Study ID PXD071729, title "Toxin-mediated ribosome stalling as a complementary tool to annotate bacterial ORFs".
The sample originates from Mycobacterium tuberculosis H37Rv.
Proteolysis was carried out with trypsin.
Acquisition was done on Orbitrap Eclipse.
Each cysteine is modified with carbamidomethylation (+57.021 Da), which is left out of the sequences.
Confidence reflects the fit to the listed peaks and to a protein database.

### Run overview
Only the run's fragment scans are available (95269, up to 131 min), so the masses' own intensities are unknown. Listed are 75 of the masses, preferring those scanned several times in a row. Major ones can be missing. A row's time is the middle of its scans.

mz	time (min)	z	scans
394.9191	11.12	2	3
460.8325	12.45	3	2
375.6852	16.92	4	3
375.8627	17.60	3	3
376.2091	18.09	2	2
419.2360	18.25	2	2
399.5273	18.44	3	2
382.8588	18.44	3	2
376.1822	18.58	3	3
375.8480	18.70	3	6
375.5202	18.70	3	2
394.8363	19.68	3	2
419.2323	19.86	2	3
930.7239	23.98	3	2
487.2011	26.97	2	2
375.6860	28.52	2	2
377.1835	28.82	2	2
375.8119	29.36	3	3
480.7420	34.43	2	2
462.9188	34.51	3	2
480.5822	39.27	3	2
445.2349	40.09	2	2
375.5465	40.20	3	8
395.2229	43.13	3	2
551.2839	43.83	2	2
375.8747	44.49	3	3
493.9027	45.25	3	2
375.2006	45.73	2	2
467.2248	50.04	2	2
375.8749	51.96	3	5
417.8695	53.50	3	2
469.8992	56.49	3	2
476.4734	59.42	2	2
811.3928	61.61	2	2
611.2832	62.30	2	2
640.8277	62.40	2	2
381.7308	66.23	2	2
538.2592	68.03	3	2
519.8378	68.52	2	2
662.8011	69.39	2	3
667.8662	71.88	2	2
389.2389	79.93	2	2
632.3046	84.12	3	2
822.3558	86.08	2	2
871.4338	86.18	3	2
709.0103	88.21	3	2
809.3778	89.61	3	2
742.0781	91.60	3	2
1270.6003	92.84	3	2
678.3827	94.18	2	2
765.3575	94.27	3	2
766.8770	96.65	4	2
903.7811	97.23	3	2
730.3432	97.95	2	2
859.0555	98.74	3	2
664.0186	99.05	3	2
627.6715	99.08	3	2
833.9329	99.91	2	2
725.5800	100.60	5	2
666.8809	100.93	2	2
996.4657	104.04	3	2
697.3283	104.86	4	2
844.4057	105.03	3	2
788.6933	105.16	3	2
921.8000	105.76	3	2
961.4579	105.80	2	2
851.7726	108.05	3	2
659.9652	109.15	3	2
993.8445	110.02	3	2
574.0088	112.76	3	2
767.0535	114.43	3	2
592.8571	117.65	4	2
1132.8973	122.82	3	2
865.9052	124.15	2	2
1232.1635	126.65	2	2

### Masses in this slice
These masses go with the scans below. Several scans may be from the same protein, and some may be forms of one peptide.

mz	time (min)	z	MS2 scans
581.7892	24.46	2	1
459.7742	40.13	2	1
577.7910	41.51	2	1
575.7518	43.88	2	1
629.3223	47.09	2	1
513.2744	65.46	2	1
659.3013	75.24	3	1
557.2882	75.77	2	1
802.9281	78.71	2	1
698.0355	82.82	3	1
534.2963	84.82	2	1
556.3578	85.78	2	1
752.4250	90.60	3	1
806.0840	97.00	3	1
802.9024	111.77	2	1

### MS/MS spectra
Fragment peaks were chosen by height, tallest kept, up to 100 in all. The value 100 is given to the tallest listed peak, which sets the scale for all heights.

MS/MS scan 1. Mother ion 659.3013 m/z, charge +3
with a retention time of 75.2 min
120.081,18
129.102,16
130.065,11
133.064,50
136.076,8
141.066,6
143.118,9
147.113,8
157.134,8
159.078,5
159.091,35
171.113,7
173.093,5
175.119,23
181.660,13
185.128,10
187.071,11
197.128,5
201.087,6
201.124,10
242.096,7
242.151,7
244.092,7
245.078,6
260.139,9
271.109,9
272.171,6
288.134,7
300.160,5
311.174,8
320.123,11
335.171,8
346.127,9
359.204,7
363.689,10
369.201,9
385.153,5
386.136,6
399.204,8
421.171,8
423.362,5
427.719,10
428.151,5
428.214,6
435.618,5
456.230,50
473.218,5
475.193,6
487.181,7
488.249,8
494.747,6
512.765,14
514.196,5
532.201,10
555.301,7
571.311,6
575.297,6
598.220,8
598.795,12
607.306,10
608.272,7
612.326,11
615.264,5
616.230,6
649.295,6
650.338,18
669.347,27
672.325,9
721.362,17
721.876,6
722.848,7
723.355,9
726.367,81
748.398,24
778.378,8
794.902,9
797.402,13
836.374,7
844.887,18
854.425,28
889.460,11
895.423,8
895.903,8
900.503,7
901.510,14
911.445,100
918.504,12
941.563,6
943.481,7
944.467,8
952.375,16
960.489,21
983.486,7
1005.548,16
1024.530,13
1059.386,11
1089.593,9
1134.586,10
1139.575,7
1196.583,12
Possible sequences:
  WTDETFGDIGGAGGGVSGHR: 99%
From: Adenosine 5'-phosphosulfate reductase (cysH, P9WIK3)
Ions assigned: F immonium (120.08); int(IG-CO) (143.12); W immonium (159.09); int(IG) (171.11); y1 (175.12); int(DE) (245.08); a2 (260.14); b2 (288.13); int(FGD) (320.12); y7^2 (335.17); int(TDE) (346.13); y8^2 (363.69); y3 (369.20); b3-H2O (385.15); y9^2 (399.20); int(TFGD) (421.17); y10^2 (427.72); y4 (456.23); y12^2 (512.77); b4-H2O (514.20); b4 (532.20); y5 (555.30); y14^2 (598.80); y6 (612.33); y7 (669.35); y15^2 (672.33); y16^2 (722.85); y16^2 iso1 (723.36); y8 (726.37); y17-H2O^2 (778.38); y9 (797.40); y18-NH3^2 (836.37); y18^2 (844.89); y10 (854.43); y19^2 (895.42); y11 (911.45); b8 (952.38); y12 (1024.53); y13 (1139.58); y14 (1196.58)
Further peaks fit a co-eluting peptide: IAESGIFIEPSR [z=2] - b2 (185.13); y3 (359.20); y4 (488.25); b6 (571.31); y6 (748.40); y8 (918.50); y10 (1134.59)

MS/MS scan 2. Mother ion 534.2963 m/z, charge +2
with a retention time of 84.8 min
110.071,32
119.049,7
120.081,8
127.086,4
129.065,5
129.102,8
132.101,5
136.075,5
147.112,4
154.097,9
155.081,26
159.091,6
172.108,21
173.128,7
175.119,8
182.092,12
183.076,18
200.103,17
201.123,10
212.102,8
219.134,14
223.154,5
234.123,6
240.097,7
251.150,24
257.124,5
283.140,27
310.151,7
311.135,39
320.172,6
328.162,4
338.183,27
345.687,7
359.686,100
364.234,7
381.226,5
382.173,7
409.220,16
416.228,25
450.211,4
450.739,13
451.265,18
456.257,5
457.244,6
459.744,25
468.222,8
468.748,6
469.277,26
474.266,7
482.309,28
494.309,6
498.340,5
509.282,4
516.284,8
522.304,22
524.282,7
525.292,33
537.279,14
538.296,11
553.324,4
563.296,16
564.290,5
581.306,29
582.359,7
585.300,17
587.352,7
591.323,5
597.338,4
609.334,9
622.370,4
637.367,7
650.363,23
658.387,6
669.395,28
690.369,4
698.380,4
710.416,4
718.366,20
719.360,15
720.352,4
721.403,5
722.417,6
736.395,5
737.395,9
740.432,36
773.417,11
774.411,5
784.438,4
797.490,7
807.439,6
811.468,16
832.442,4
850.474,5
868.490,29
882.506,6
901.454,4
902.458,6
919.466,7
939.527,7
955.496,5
Possible sequences:
  QAGAASLHLSL: 99%
From: Ribulose-phosphate 3-epimerase (rpe, P9WI51)
Ions assigned: H immonium (110.07); int(AG) (129.07); y1 (132.10); a2 (172.11); b2-H2O (182.09); b2-NH3 (183.08); b2 (200.10); y2-H2O (201.12); y2 (219.13); int(LH-CO) (223.15); b3-NH3 (240.10); int(LH) (251.15); b3 (257.12); b4-H2O (310.15); b4-NH3 (311.14); int(SLH-H2O) (320.17); b4 (328.16); int(SLH) (338.18); b8-H2O^2 (359.69); int(LHL) (364.23); b5-NH3 (382.17); int(ASLH) (409.22); b9-H2O^2 (416.23); y4-H2O (451.27); b10-H2O^2 (459.74); b6-H2O (468.22); b10^2 (468.75); y4 (469.28); precursor-H2O^2 (525.29); b7-H2O (581.31); y5 (582.36); y6 (669.40); b8-H2O (718.37); y7-H2O (722.42); y7 (740.43); y8 (811.47); y9-H2O (850.47); y9 (868.49); b10-NH3 (919.47); y10 (939.53)
Further peaks fit a co-eluting peptide: NKLNDLEDALQQAK [z=3] - y1 (147.11); y4 (474.27); b5 (585.30); y5 (587.35); y6 (658.39); b6 (698.38); y7 (773.42); y8 (902.46)

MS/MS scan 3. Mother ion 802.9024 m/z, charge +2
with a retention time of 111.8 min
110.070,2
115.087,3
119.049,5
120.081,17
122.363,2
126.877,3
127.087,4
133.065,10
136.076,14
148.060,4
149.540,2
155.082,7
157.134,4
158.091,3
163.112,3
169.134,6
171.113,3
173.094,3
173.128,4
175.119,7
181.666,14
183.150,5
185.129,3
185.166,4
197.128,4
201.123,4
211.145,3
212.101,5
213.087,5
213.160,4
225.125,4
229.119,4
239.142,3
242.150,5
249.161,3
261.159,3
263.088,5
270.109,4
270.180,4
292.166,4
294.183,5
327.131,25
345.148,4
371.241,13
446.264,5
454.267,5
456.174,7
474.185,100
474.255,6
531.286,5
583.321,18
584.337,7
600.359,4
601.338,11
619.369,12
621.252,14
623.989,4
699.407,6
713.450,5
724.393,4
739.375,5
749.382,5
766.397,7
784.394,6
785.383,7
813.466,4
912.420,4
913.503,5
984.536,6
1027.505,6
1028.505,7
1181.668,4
Possible sequences:
  VLGAW[Trp->Kynurenin]PITAAFPGGDE: 85%
From: Conserved alanine rich protein (Rv2844, I6Y1V1)
Ions assigned: F immonium (120.08); y1 (148.06); a2 (185.17); int(PGG) (212.10); b2 (213.16); int(LGA) (242.15); y2 (263.09); b3 (270.18); int(PGGD) (327.13); int(PITAA) (454.27); y5-H2O (456.17); y5 (474.19); b5 (531.29); int(PITAAF) (601.34); y6 (621.25); b9 (913.50); b10 (984.54)

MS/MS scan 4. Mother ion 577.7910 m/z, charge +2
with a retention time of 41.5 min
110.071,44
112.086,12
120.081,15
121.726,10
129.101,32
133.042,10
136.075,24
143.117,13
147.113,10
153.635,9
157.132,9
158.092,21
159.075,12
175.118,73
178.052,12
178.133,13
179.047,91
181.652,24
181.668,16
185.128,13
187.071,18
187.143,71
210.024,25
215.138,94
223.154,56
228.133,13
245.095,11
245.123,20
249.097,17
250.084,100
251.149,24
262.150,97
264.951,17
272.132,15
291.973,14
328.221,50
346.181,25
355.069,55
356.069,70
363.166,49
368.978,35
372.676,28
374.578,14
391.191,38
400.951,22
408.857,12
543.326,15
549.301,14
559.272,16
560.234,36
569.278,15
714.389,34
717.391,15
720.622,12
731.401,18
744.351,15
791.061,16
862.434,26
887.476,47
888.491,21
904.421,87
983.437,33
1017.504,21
Possible sequences:
  HIAVLCDGNR: 90%
From: (2Z,6E)-farnesyl diphosphate synthase (Rv1086, P9WFF5)
Ions assigned: H immonium (110.07); R-NH3 immonium (112.09); C(cam) immonium (133.04); y1-NH3 (158.09); y1 (175.12); a2 (223.15); b2 (251.15); y2-NH3 (272.13); y3 (346.18); precursor-NH3^2 (569.28); y8 (904.42); y9 (1017.50)

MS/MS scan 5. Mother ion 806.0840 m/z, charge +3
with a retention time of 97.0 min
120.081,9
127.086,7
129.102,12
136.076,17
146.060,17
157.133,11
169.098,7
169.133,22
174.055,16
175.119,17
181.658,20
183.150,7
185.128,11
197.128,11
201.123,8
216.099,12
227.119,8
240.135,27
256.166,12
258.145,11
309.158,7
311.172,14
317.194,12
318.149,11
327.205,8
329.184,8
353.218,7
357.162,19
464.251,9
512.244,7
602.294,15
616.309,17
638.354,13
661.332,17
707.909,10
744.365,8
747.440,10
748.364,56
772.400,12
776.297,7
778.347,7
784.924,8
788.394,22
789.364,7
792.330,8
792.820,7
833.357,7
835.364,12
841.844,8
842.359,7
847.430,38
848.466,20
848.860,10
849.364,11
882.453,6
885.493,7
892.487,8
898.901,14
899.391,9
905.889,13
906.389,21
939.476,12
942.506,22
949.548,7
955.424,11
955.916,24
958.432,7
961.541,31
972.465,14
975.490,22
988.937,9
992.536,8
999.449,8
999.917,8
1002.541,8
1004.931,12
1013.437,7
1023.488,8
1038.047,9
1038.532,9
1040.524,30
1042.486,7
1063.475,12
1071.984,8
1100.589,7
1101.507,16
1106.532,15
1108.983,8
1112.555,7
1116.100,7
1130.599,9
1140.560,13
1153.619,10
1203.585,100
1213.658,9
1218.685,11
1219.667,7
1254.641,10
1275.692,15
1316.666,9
Possible sequences:
  GVTAPIAAAGYQLPMQVSSAADAAR: 99%
From: Conserved alanine rich protein (Rv2844, I6Y1V1)
Ions assigned: a2 (129.10); Y immonium (136.08); y1 (175.12); b3-H2O (240.14); int(IAA) (256.17); b3 (258.15); b4-H2O (311.17); y3 (317.19); int(IAAA) (327.21); b4 (329.18); int(APIA) (353.22); int(PMQ) (357.16); y12^2 (602.29); y7 (661.33); y8 (748.36); y9 (847.43); y19^2 (939.48); y10 (975.49); b12 (1100.59); y11 (1106.53); y12 (1203.59); b13 (1213.66); y13 (1316.67)

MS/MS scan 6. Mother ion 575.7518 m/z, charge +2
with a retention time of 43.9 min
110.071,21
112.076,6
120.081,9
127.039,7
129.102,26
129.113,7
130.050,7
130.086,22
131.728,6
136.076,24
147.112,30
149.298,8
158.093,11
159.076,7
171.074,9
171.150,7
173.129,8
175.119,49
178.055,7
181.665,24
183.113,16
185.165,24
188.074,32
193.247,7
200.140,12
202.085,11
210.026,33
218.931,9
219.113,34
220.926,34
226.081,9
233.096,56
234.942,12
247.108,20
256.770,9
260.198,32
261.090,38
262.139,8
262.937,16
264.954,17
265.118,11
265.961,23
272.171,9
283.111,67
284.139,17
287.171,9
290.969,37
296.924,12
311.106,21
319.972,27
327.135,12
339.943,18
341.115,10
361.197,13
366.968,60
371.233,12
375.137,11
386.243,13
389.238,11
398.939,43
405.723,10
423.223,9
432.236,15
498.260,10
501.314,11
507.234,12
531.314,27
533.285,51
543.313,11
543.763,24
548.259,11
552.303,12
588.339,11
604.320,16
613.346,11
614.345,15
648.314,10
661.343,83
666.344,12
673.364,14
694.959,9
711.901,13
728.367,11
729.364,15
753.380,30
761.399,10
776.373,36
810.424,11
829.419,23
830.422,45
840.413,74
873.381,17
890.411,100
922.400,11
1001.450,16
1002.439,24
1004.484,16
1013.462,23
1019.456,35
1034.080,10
Possible sequences:
  MENDGATAWR: 99%
From: Conserved alanine rich protein (Rv2844, I6Y1V1)
Ions assigned: R immonium (129.11); y1-NH3 (158.09); y1 (175.12); a2 (233.10); b2 (261.09); y2 (361.20); b3 (375.14); y3 (432.24); y4 (533.29); y5 (604.32); y6 (661.34); y7 (776.37); y8-NH3 (873.38); y8 (890.41); y9-H2O (1001.45); y9-NH3 (1002.44); y9 (1019.46)

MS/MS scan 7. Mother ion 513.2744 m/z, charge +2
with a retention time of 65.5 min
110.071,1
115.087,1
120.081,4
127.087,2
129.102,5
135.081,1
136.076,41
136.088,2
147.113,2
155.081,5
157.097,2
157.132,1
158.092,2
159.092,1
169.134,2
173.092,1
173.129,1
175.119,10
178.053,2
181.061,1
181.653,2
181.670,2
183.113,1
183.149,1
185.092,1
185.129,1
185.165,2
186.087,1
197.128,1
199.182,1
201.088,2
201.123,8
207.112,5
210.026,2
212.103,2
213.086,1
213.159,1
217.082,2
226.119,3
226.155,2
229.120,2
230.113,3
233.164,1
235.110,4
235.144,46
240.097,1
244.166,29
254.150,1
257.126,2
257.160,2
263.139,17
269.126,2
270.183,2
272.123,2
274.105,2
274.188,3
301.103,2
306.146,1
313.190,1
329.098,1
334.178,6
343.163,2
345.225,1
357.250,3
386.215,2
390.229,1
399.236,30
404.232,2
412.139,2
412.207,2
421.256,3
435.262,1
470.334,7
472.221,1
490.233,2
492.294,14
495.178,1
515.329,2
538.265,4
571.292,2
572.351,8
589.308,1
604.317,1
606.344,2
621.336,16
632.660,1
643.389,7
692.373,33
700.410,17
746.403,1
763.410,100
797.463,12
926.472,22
Possible sequences:
  VYAAEAFVR: 99%
From: TIGR04338 family metallohydrolase (Rv0185, O07429)
Ions assigned: F immonium (120.08); Y immonium (136.08); y1-NH3 (158.09); int(AE-CO) (173.09); y1 (175.12); int(AE) (201.09); int(YA-CO) (207.11); int(YA) (235.11); a2 (235.14); y2-NH3 (257.16); b2 (263.14); int(AAE) (272.12); y2 (274.19); int(YAA) (306.15); b3 (334.18); int(AAEA) (343.16); y3-NH3 (404.23); y3 (421.26); y4 (492.29); y5 (621.34); y6 (692.37); y7 (763.41); y8 (926.47)
Further peaks fit a co-eluting peptide: DLPGAGGLAVR [z=2] - b2 (229.12); y3 (345.23); y5 (515.33); y6 (572.35); y7 (643.39); y8 (700.41); y9 (797.46)

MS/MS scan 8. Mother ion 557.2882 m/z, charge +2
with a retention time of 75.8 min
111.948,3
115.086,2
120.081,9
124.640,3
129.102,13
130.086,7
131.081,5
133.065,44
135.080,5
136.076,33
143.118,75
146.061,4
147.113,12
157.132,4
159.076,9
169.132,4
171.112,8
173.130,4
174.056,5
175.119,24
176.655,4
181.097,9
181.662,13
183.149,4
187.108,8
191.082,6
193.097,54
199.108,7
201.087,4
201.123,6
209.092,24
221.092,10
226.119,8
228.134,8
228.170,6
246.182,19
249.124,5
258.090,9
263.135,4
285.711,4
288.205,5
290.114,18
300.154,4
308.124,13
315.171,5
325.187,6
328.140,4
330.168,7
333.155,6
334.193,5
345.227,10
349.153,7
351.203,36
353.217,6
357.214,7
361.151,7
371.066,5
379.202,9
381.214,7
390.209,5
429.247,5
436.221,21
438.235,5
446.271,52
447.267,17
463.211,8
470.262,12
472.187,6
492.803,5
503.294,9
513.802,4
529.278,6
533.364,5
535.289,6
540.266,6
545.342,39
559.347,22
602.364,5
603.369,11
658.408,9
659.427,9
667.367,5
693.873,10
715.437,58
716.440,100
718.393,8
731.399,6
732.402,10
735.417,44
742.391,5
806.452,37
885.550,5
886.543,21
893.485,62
Possible sequences:
  GYSAW[Trp->Kynurenin]VTGLR: 90%
From: Adenosine 5'-phosphosulfate reductase (cysH, P9WIK3)
Ions assigned: Y immonium (136.08); y1 (175.12); a2 (193.10); b2 (221.09); y2 (288.21); b3-H2O (290.11); b3 (308.12); y3 (345.23); int(SAW[Trp->Kynurenin]) (349.15); b4-H2O (361.15); y4-NH3 (429.25); y8-H2O^2 (438.24); y4 (446.27); y5 (545.34); y6-NH3 (718.39); y6 (735.42); y7 (806.45); y8 (893.49)

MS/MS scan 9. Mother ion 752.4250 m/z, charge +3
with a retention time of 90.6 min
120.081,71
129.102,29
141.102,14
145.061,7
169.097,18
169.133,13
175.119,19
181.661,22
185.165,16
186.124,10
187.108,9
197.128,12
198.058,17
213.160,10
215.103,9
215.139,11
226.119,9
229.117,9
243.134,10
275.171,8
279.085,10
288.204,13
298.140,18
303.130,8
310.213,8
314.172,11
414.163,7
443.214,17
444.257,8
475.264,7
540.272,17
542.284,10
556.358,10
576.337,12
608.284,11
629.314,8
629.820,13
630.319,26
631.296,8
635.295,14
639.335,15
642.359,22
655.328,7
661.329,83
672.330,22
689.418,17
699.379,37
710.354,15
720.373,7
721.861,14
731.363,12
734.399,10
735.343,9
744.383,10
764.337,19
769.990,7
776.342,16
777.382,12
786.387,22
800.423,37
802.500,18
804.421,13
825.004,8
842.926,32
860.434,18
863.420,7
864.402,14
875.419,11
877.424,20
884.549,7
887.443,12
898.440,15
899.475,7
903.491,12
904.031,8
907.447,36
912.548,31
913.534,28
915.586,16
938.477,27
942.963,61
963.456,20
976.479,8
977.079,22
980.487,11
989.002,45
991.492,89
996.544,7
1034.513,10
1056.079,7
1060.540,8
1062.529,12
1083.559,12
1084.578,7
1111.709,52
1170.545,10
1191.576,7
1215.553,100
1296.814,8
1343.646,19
Possible sequences:
  SGGTEGTQLQGKPVILLTTVGAK: 90%
From: F420H(2)-dependent quinone reductase Rv1558 (Rv1558, P9WP11)
Ions assigned: y1-H2O (129.10); b2 (145.06); y3 (275.17); b4 (303.13); b5-H2O (414.16); y11^2 (556.36); y6 (576.34); y7 (689.42); y8 (802.50); y16-NH3^2 (825.00); y18-NH3^2 (904.03); y18^2 (912.55); y9 (915.59); y19^2 (977.08); y11 (1111.71); y13 (1296.81)
Further peaks fit a co-eluting peptide: MM[Oxidation]TGVGRPQFSAVLECASAAR [z=3] - y1 (175.12); b2 (279.09); y5 (475.26); y6 (635.30); y7 (764.34); y8 (877.42)

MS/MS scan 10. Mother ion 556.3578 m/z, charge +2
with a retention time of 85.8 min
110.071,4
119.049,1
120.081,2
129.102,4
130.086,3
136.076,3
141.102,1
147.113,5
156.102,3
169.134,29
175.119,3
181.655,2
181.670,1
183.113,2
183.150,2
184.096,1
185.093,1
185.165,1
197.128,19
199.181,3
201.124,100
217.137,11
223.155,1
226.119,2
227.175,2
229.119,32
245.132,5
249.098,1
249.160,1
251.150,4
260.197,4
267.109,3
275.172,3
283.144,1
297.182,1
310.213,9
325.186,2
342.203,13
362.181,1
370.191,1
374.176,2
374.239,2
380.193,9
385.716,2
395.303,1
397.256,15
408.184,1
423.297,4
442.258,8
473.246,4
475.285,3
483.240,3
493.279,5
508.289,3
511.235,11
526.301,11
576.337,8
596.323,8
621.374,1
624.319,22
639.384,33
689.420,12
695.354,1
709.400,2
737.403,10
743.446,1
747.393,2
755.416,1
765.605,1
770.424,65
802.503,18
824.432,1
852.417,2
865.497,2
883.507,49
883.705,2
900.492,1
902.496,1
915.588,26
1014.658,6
Against scan 9, this peptide measures about 1143.55 Da lighter. Shared peaks include that scan's y3, y6, y7, y8 and y9.
Possible sequences:
  PVILLTTVGAK: 99%
From: F420H(2)-dependent quinone reductase Rv1558 (Rv1558, P9WP11)
Ions assigned: y1-H2O (129.10); y1-NH3 (130.09); y1 (147.11); a2 (169.13); b2 (197.13); y2-NH3 (201.12); y3 (275.17); b3 (310.21); y4 (374.24); a4 (395.30); b4 (423.30); y5 (475.29); y6 (576.34); y7 (689.42); y8 (802.50); y9 (915.59); y10 (1014.66)

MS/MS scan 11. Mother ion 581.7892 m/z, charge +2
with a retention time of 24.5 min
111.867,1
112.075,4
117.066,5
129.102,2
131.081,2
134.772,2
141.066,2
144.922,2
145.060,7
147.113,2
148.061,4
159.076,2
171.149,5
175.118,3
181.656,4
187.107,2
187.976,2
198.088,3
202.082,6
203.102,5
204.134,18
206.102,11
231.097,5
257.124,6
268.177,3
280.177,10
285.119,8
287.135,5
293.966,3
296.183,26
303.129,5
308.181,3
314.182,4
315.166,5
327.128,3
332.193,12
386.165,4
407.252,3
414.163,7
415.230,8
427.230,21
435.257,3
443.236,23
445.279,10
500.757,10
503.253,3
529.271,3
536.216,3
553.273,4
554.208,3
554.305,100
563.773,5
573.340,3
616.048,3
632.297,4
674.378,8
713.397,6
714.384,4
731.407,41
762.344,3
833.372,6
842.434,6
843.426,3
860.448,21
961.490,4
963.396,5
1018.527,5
Possible sequences:
  SGGTEGTQLQGK: 99%
From: F420H(2)-dependent quinone reductase Rv1558 (Rv1558, P9WP11)
Ions assigned: a2 (117.07); y1-H2O (129.10); b2 (145.06); y1 (147.11); y2-NH3 (187.11); b3 (202.08); y2 (204.13); b4-H2O (285.12); int(GTQ) (287.14); b4 (303.13); y3-H2O (314.18); y3-NH3 (315.17); y3 (332.19); b5-H2O (414.16); int(QLQG) (427.23); y4 (445.28); y10-H2O^2 (500.76); y11-H2O^2 (529.27); y5 (573.34); y6 (674.38); y7-H2O (713.40); y7-NH3 (714.38); y7 (731.41); y8-H2O (842.43); y8-NH3 (843.43); y8 (860.45); y9 (961.49); y10 (1018.53)

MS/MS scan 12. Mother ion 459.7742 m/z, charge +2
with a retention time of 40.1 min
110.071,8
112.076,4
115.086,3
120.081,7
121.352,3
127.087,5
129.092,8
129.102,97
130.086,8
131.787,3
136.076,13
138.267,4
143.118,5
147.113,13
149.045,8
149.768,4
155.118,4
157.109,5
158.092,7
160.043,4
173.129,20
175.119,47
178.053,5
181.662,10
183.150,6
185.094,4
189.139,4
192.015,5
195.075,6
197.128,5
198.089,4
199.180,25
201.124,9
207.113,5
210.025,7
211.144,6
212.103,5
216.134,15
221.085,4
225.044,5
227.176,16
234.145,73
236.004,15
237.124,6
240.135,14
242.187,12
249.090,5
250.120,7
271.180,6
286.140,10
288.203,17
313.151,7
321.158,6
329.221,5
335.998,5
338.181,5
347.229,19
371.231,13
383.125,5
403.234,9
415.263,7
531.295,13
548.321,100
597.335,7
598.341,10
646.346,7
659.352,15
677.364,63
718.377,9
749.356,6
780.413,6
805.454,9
Possible sequences:
  LKEPLYR: 99%
From: (2Z,6E)-farnesyl diphosphate synthase (Rv1086, P9WFF5)
Ions assigned: Y immonium (136.08); y1-H2O (157.11); y1-NH3 (158.09); y1 (175.12); b2 (242.19); y2-NH3 (321.16); y2 (338.18); b3 (371.23); y6^2 (403.23); y4-NH3 (531.30); y4 (548.32); y5-H2O (659.35); y5 (677.36); y6 (805.45)

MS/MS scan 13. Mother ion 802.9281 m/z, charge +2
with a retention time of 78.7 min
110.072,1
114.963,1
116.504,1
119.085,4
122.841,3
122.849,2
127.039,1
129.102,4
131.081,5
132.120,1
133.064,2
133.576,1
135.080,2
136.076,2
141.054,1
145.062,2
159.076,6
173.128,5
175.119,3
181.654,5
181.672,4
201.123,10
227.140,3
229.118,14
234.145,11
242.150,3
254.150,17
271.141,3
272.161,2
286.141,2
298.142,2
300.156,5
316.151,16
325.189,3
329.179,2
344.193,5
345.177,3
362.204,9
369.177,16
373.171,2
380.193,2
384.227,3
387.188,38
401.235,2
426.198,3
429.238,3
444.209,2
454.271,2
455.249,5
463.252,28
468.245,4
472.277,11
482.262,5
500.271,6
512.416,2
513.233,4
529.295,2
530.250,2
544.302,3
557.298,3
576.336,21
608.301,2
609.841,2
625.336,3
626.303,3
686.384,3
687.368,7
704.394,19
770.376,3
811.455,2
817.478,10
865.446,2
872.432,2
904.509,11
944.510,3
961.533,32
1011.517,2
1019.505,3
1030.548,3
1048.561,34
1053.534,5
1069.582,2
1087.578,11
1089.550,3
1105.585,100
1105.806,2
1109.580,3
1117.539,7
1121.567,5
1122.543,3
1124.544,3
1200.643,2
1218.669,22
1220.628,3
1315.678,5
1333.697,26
Possible sequences:
  ASIDLGSGSIQLTQSK: 99%
From: Putative phthiocerol dimycocerosate transporter LppX (lppX, P9WK65)
Ions assigned: y1-H2O (129.10); a2 (131.08); int(GS) (145.06); b2 (159.08); int(SI-CO) (173.13); int(SI) (201.12); int(ID) (229.12); y2 (234.15); int(IQ) (242.15); b3-H2O (254.15); b3 (272.16); int(DLG) (286.14); int(SID-H2O) (298.14); int(SID) (316.15); y3-H2O (344.19); y3-NH3 (345.18); y3 (362.20); b4-H2O (369.18); int(DLGS) (373.17); b4 (387.19); int(SIDL) (429.24); y4 (463.25); a5 (472.28); b5-H2O (482.26); b5 (500.27); a6 (529.30); b6 (557.30); y5 (576.34); y12^2 (609.84); y6-H2O (686.38); y6-NH3 (687.37); y6 (704.39); b9-H2O (770.38); y7 (817.48); y8 (904.51); y9-NH3 (944.51); y9 (961.53); b11-H2O (1011.52); y10-H2O (1030.55); y10 (1048.56); y11-H2O (1087.58); y11 (1105.59); y12 (1218.67); y13-H2O (1315.68); y13 (1333.70)

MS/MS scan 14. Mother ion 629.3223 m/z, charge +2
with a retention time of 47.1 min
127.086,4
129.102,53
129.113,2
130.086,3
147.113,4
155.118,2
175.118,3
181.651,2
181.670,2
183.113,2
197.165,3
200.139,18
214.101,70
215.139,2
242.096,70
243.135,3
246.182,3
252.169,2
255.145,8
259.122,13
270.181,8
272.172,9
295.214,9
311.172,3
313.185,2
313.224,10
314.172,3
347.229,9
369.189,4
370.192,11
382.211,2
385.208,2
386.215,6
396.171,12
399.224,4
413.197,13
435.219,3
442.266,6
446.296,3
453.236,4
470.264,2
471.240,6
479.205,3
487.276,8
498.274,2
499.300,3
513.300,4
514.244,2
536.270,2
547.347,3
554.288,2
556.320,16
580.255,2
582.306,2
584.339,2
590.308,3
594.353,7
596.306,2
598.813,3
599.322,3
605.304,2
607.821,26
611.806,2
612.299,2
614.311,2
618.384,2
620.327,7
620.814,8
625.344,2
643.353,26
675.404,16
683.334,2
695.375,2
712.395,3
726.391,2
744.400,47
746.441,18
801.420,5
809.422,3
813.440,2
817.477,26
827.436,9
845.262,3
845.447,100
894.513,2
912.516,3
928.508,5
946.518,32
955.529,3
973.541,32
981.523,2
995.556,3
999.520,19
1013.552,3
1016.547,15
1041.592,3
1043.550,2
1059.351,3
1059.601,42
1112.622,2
Possible sequences: no reliable match
Some peaks fit a peptide that may have been co-isolated: AKLEAAGATVTVK [z=2] - y1 (147.11); b2 (200.14); y2 (246.18); b3 (313.22); y3 (347.23); b4 (442.27); y4 (446.30); b5 (513.30); y5 (547.35); b6 (584.34); y6 (618.38); y7 (675.40); b8 (712.40); y8 (746.44); y9 (817.48); b10 (912.52); y10 (946.52); y11 (1059.60)

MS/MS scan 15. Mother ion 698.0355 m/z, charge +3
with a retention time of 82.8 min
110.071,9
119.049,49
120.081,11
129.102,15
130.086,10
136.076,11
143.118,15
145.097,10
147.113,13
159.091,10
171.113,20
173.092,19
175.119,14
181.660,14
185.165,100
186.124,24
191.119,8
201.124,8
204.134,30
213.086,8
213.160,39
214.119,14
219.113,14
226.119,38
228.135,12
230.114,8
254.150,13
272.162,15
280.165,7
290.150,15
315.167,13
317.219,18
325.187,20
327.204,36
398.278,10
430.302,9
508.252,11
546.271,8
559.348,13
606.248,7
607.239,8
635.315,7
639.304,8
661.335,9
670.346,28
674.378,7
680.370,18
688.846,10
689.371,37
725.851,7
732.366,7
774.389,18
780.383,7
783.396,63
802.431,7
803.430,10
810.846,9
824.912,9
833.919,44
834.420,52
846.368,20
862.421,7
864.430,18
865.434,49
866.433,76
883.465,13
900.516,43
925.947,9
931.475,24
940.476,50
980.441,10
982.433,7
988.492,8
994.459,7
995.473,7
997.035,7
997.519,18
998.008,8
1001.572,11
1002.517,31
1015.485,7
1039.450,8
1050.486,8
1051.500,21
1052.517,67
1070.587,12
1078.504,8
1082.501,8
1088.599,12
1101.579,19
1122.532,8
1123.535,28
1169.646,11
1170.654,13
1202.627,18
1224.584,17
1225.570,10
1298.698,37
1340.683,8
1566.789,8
Possible sequences:
  VLNVTPEHTVAEQDELLGK: 99%
From: Adenosine 5'-phosphosulfate reductase (cysH, P9WIK3)
Ions assigned: H immonium (110.07); y1-H2O (129.10); y1-NH3 (130.09); y1 (147.11); a2 (185.17); y2-H2O (186.12); y2 (204.13); b2 (213.16); int(TVA-H2O) (254.15); int(TVA) (272.16); int(NVT) (315.17); y3 (317.22); b3 (327.20); y4 (430.30); y5 (559.35); int(PEHTVA) (635.32); y12-H2O^2 (661.34); y12^2 (670.35); y6 (674.38); y14-H2O^2 (774.39); y14^2 (783.40); y7 (802.43); y15-H2O^2 (824.91); y15^2 (833.92); y15^2 iso1 (834.42); y8 (931.48); y17^2 (940.48); y18-NH3^2 (988.49); y9 (1002.52); y10 (1101.58); y11 (1202.63)

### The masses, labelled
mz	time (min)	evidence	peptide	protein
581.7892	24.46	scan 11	SGGTEGTQLQGK	Rv1558
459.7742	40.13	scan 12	LKEPLYR	Rv1086
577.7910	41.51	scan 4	HIAVLCDGNR	Rv1086
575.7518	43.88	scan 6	MENDGATAWR	Conserved alanine rich protein (I6Y1V1)
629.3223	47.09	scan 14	unknown	-
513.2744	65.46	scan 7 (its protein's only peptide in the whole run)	VYAAEAFVR	TIGR04338 family metallohydrolase (O07429) (rests on one peptide)
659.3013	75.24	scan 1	WTDETFGDIGGAGGGVSGHR	cysH
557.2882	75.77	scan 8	GYSAW[Trp->Kynurenin]VTGLR	cysH
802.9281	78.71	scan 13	ASIDLGSGSIQLTQSK	lppX
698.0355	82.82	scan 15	VLNVTPEHTVAEQDELLGK	cysH
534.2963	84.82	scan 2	QAGAASLHLSL	rpe
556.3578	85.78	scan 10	PVILLTTVGAK	Rv1558
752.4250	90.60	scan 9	SGGTEGTQLQGKPVILLTTVGAK	Rv1558
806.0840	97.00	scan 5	GVTAPIAAAGYQLPMQVSSAADAAR	Conserved alanine rich protein (I6Y1V1)
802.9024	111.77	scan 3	VLGAW[Trp->Kynurenin]PITAAFPGGDE	Conserved alanine rich protein (I6Y1V1)

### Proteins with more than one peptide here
- Scans 1, 8 and 15: 3 peptides of Adenosine 5'-phosphosulfate reductase (cysH, P9WIK3). These scans cover residues 35-54, 112-130 and 155-164 of its 254 residues.
- Scans 3, 5 and 6: 3 peptides of Conserved alanine rich protein (Rv2844, I6Y1V1). These scans cover residues 77-101, 106-115 and 147-162 of its 162 residues.
- Scans 4 and 12: 2 peptides of (2Z,6E)-farnesyl diphosphate synthase (Rv1086, P9WFF5). These scans cover residues 8-14 and 34-43 of its 262 residues.
- Scans 9, 10 and 11: 3 peptides of F420H(2)-dependent quinone reductase Rv1558 (Rv1558, P9WP11). These scans cover residues 25-47 of its 148 residues.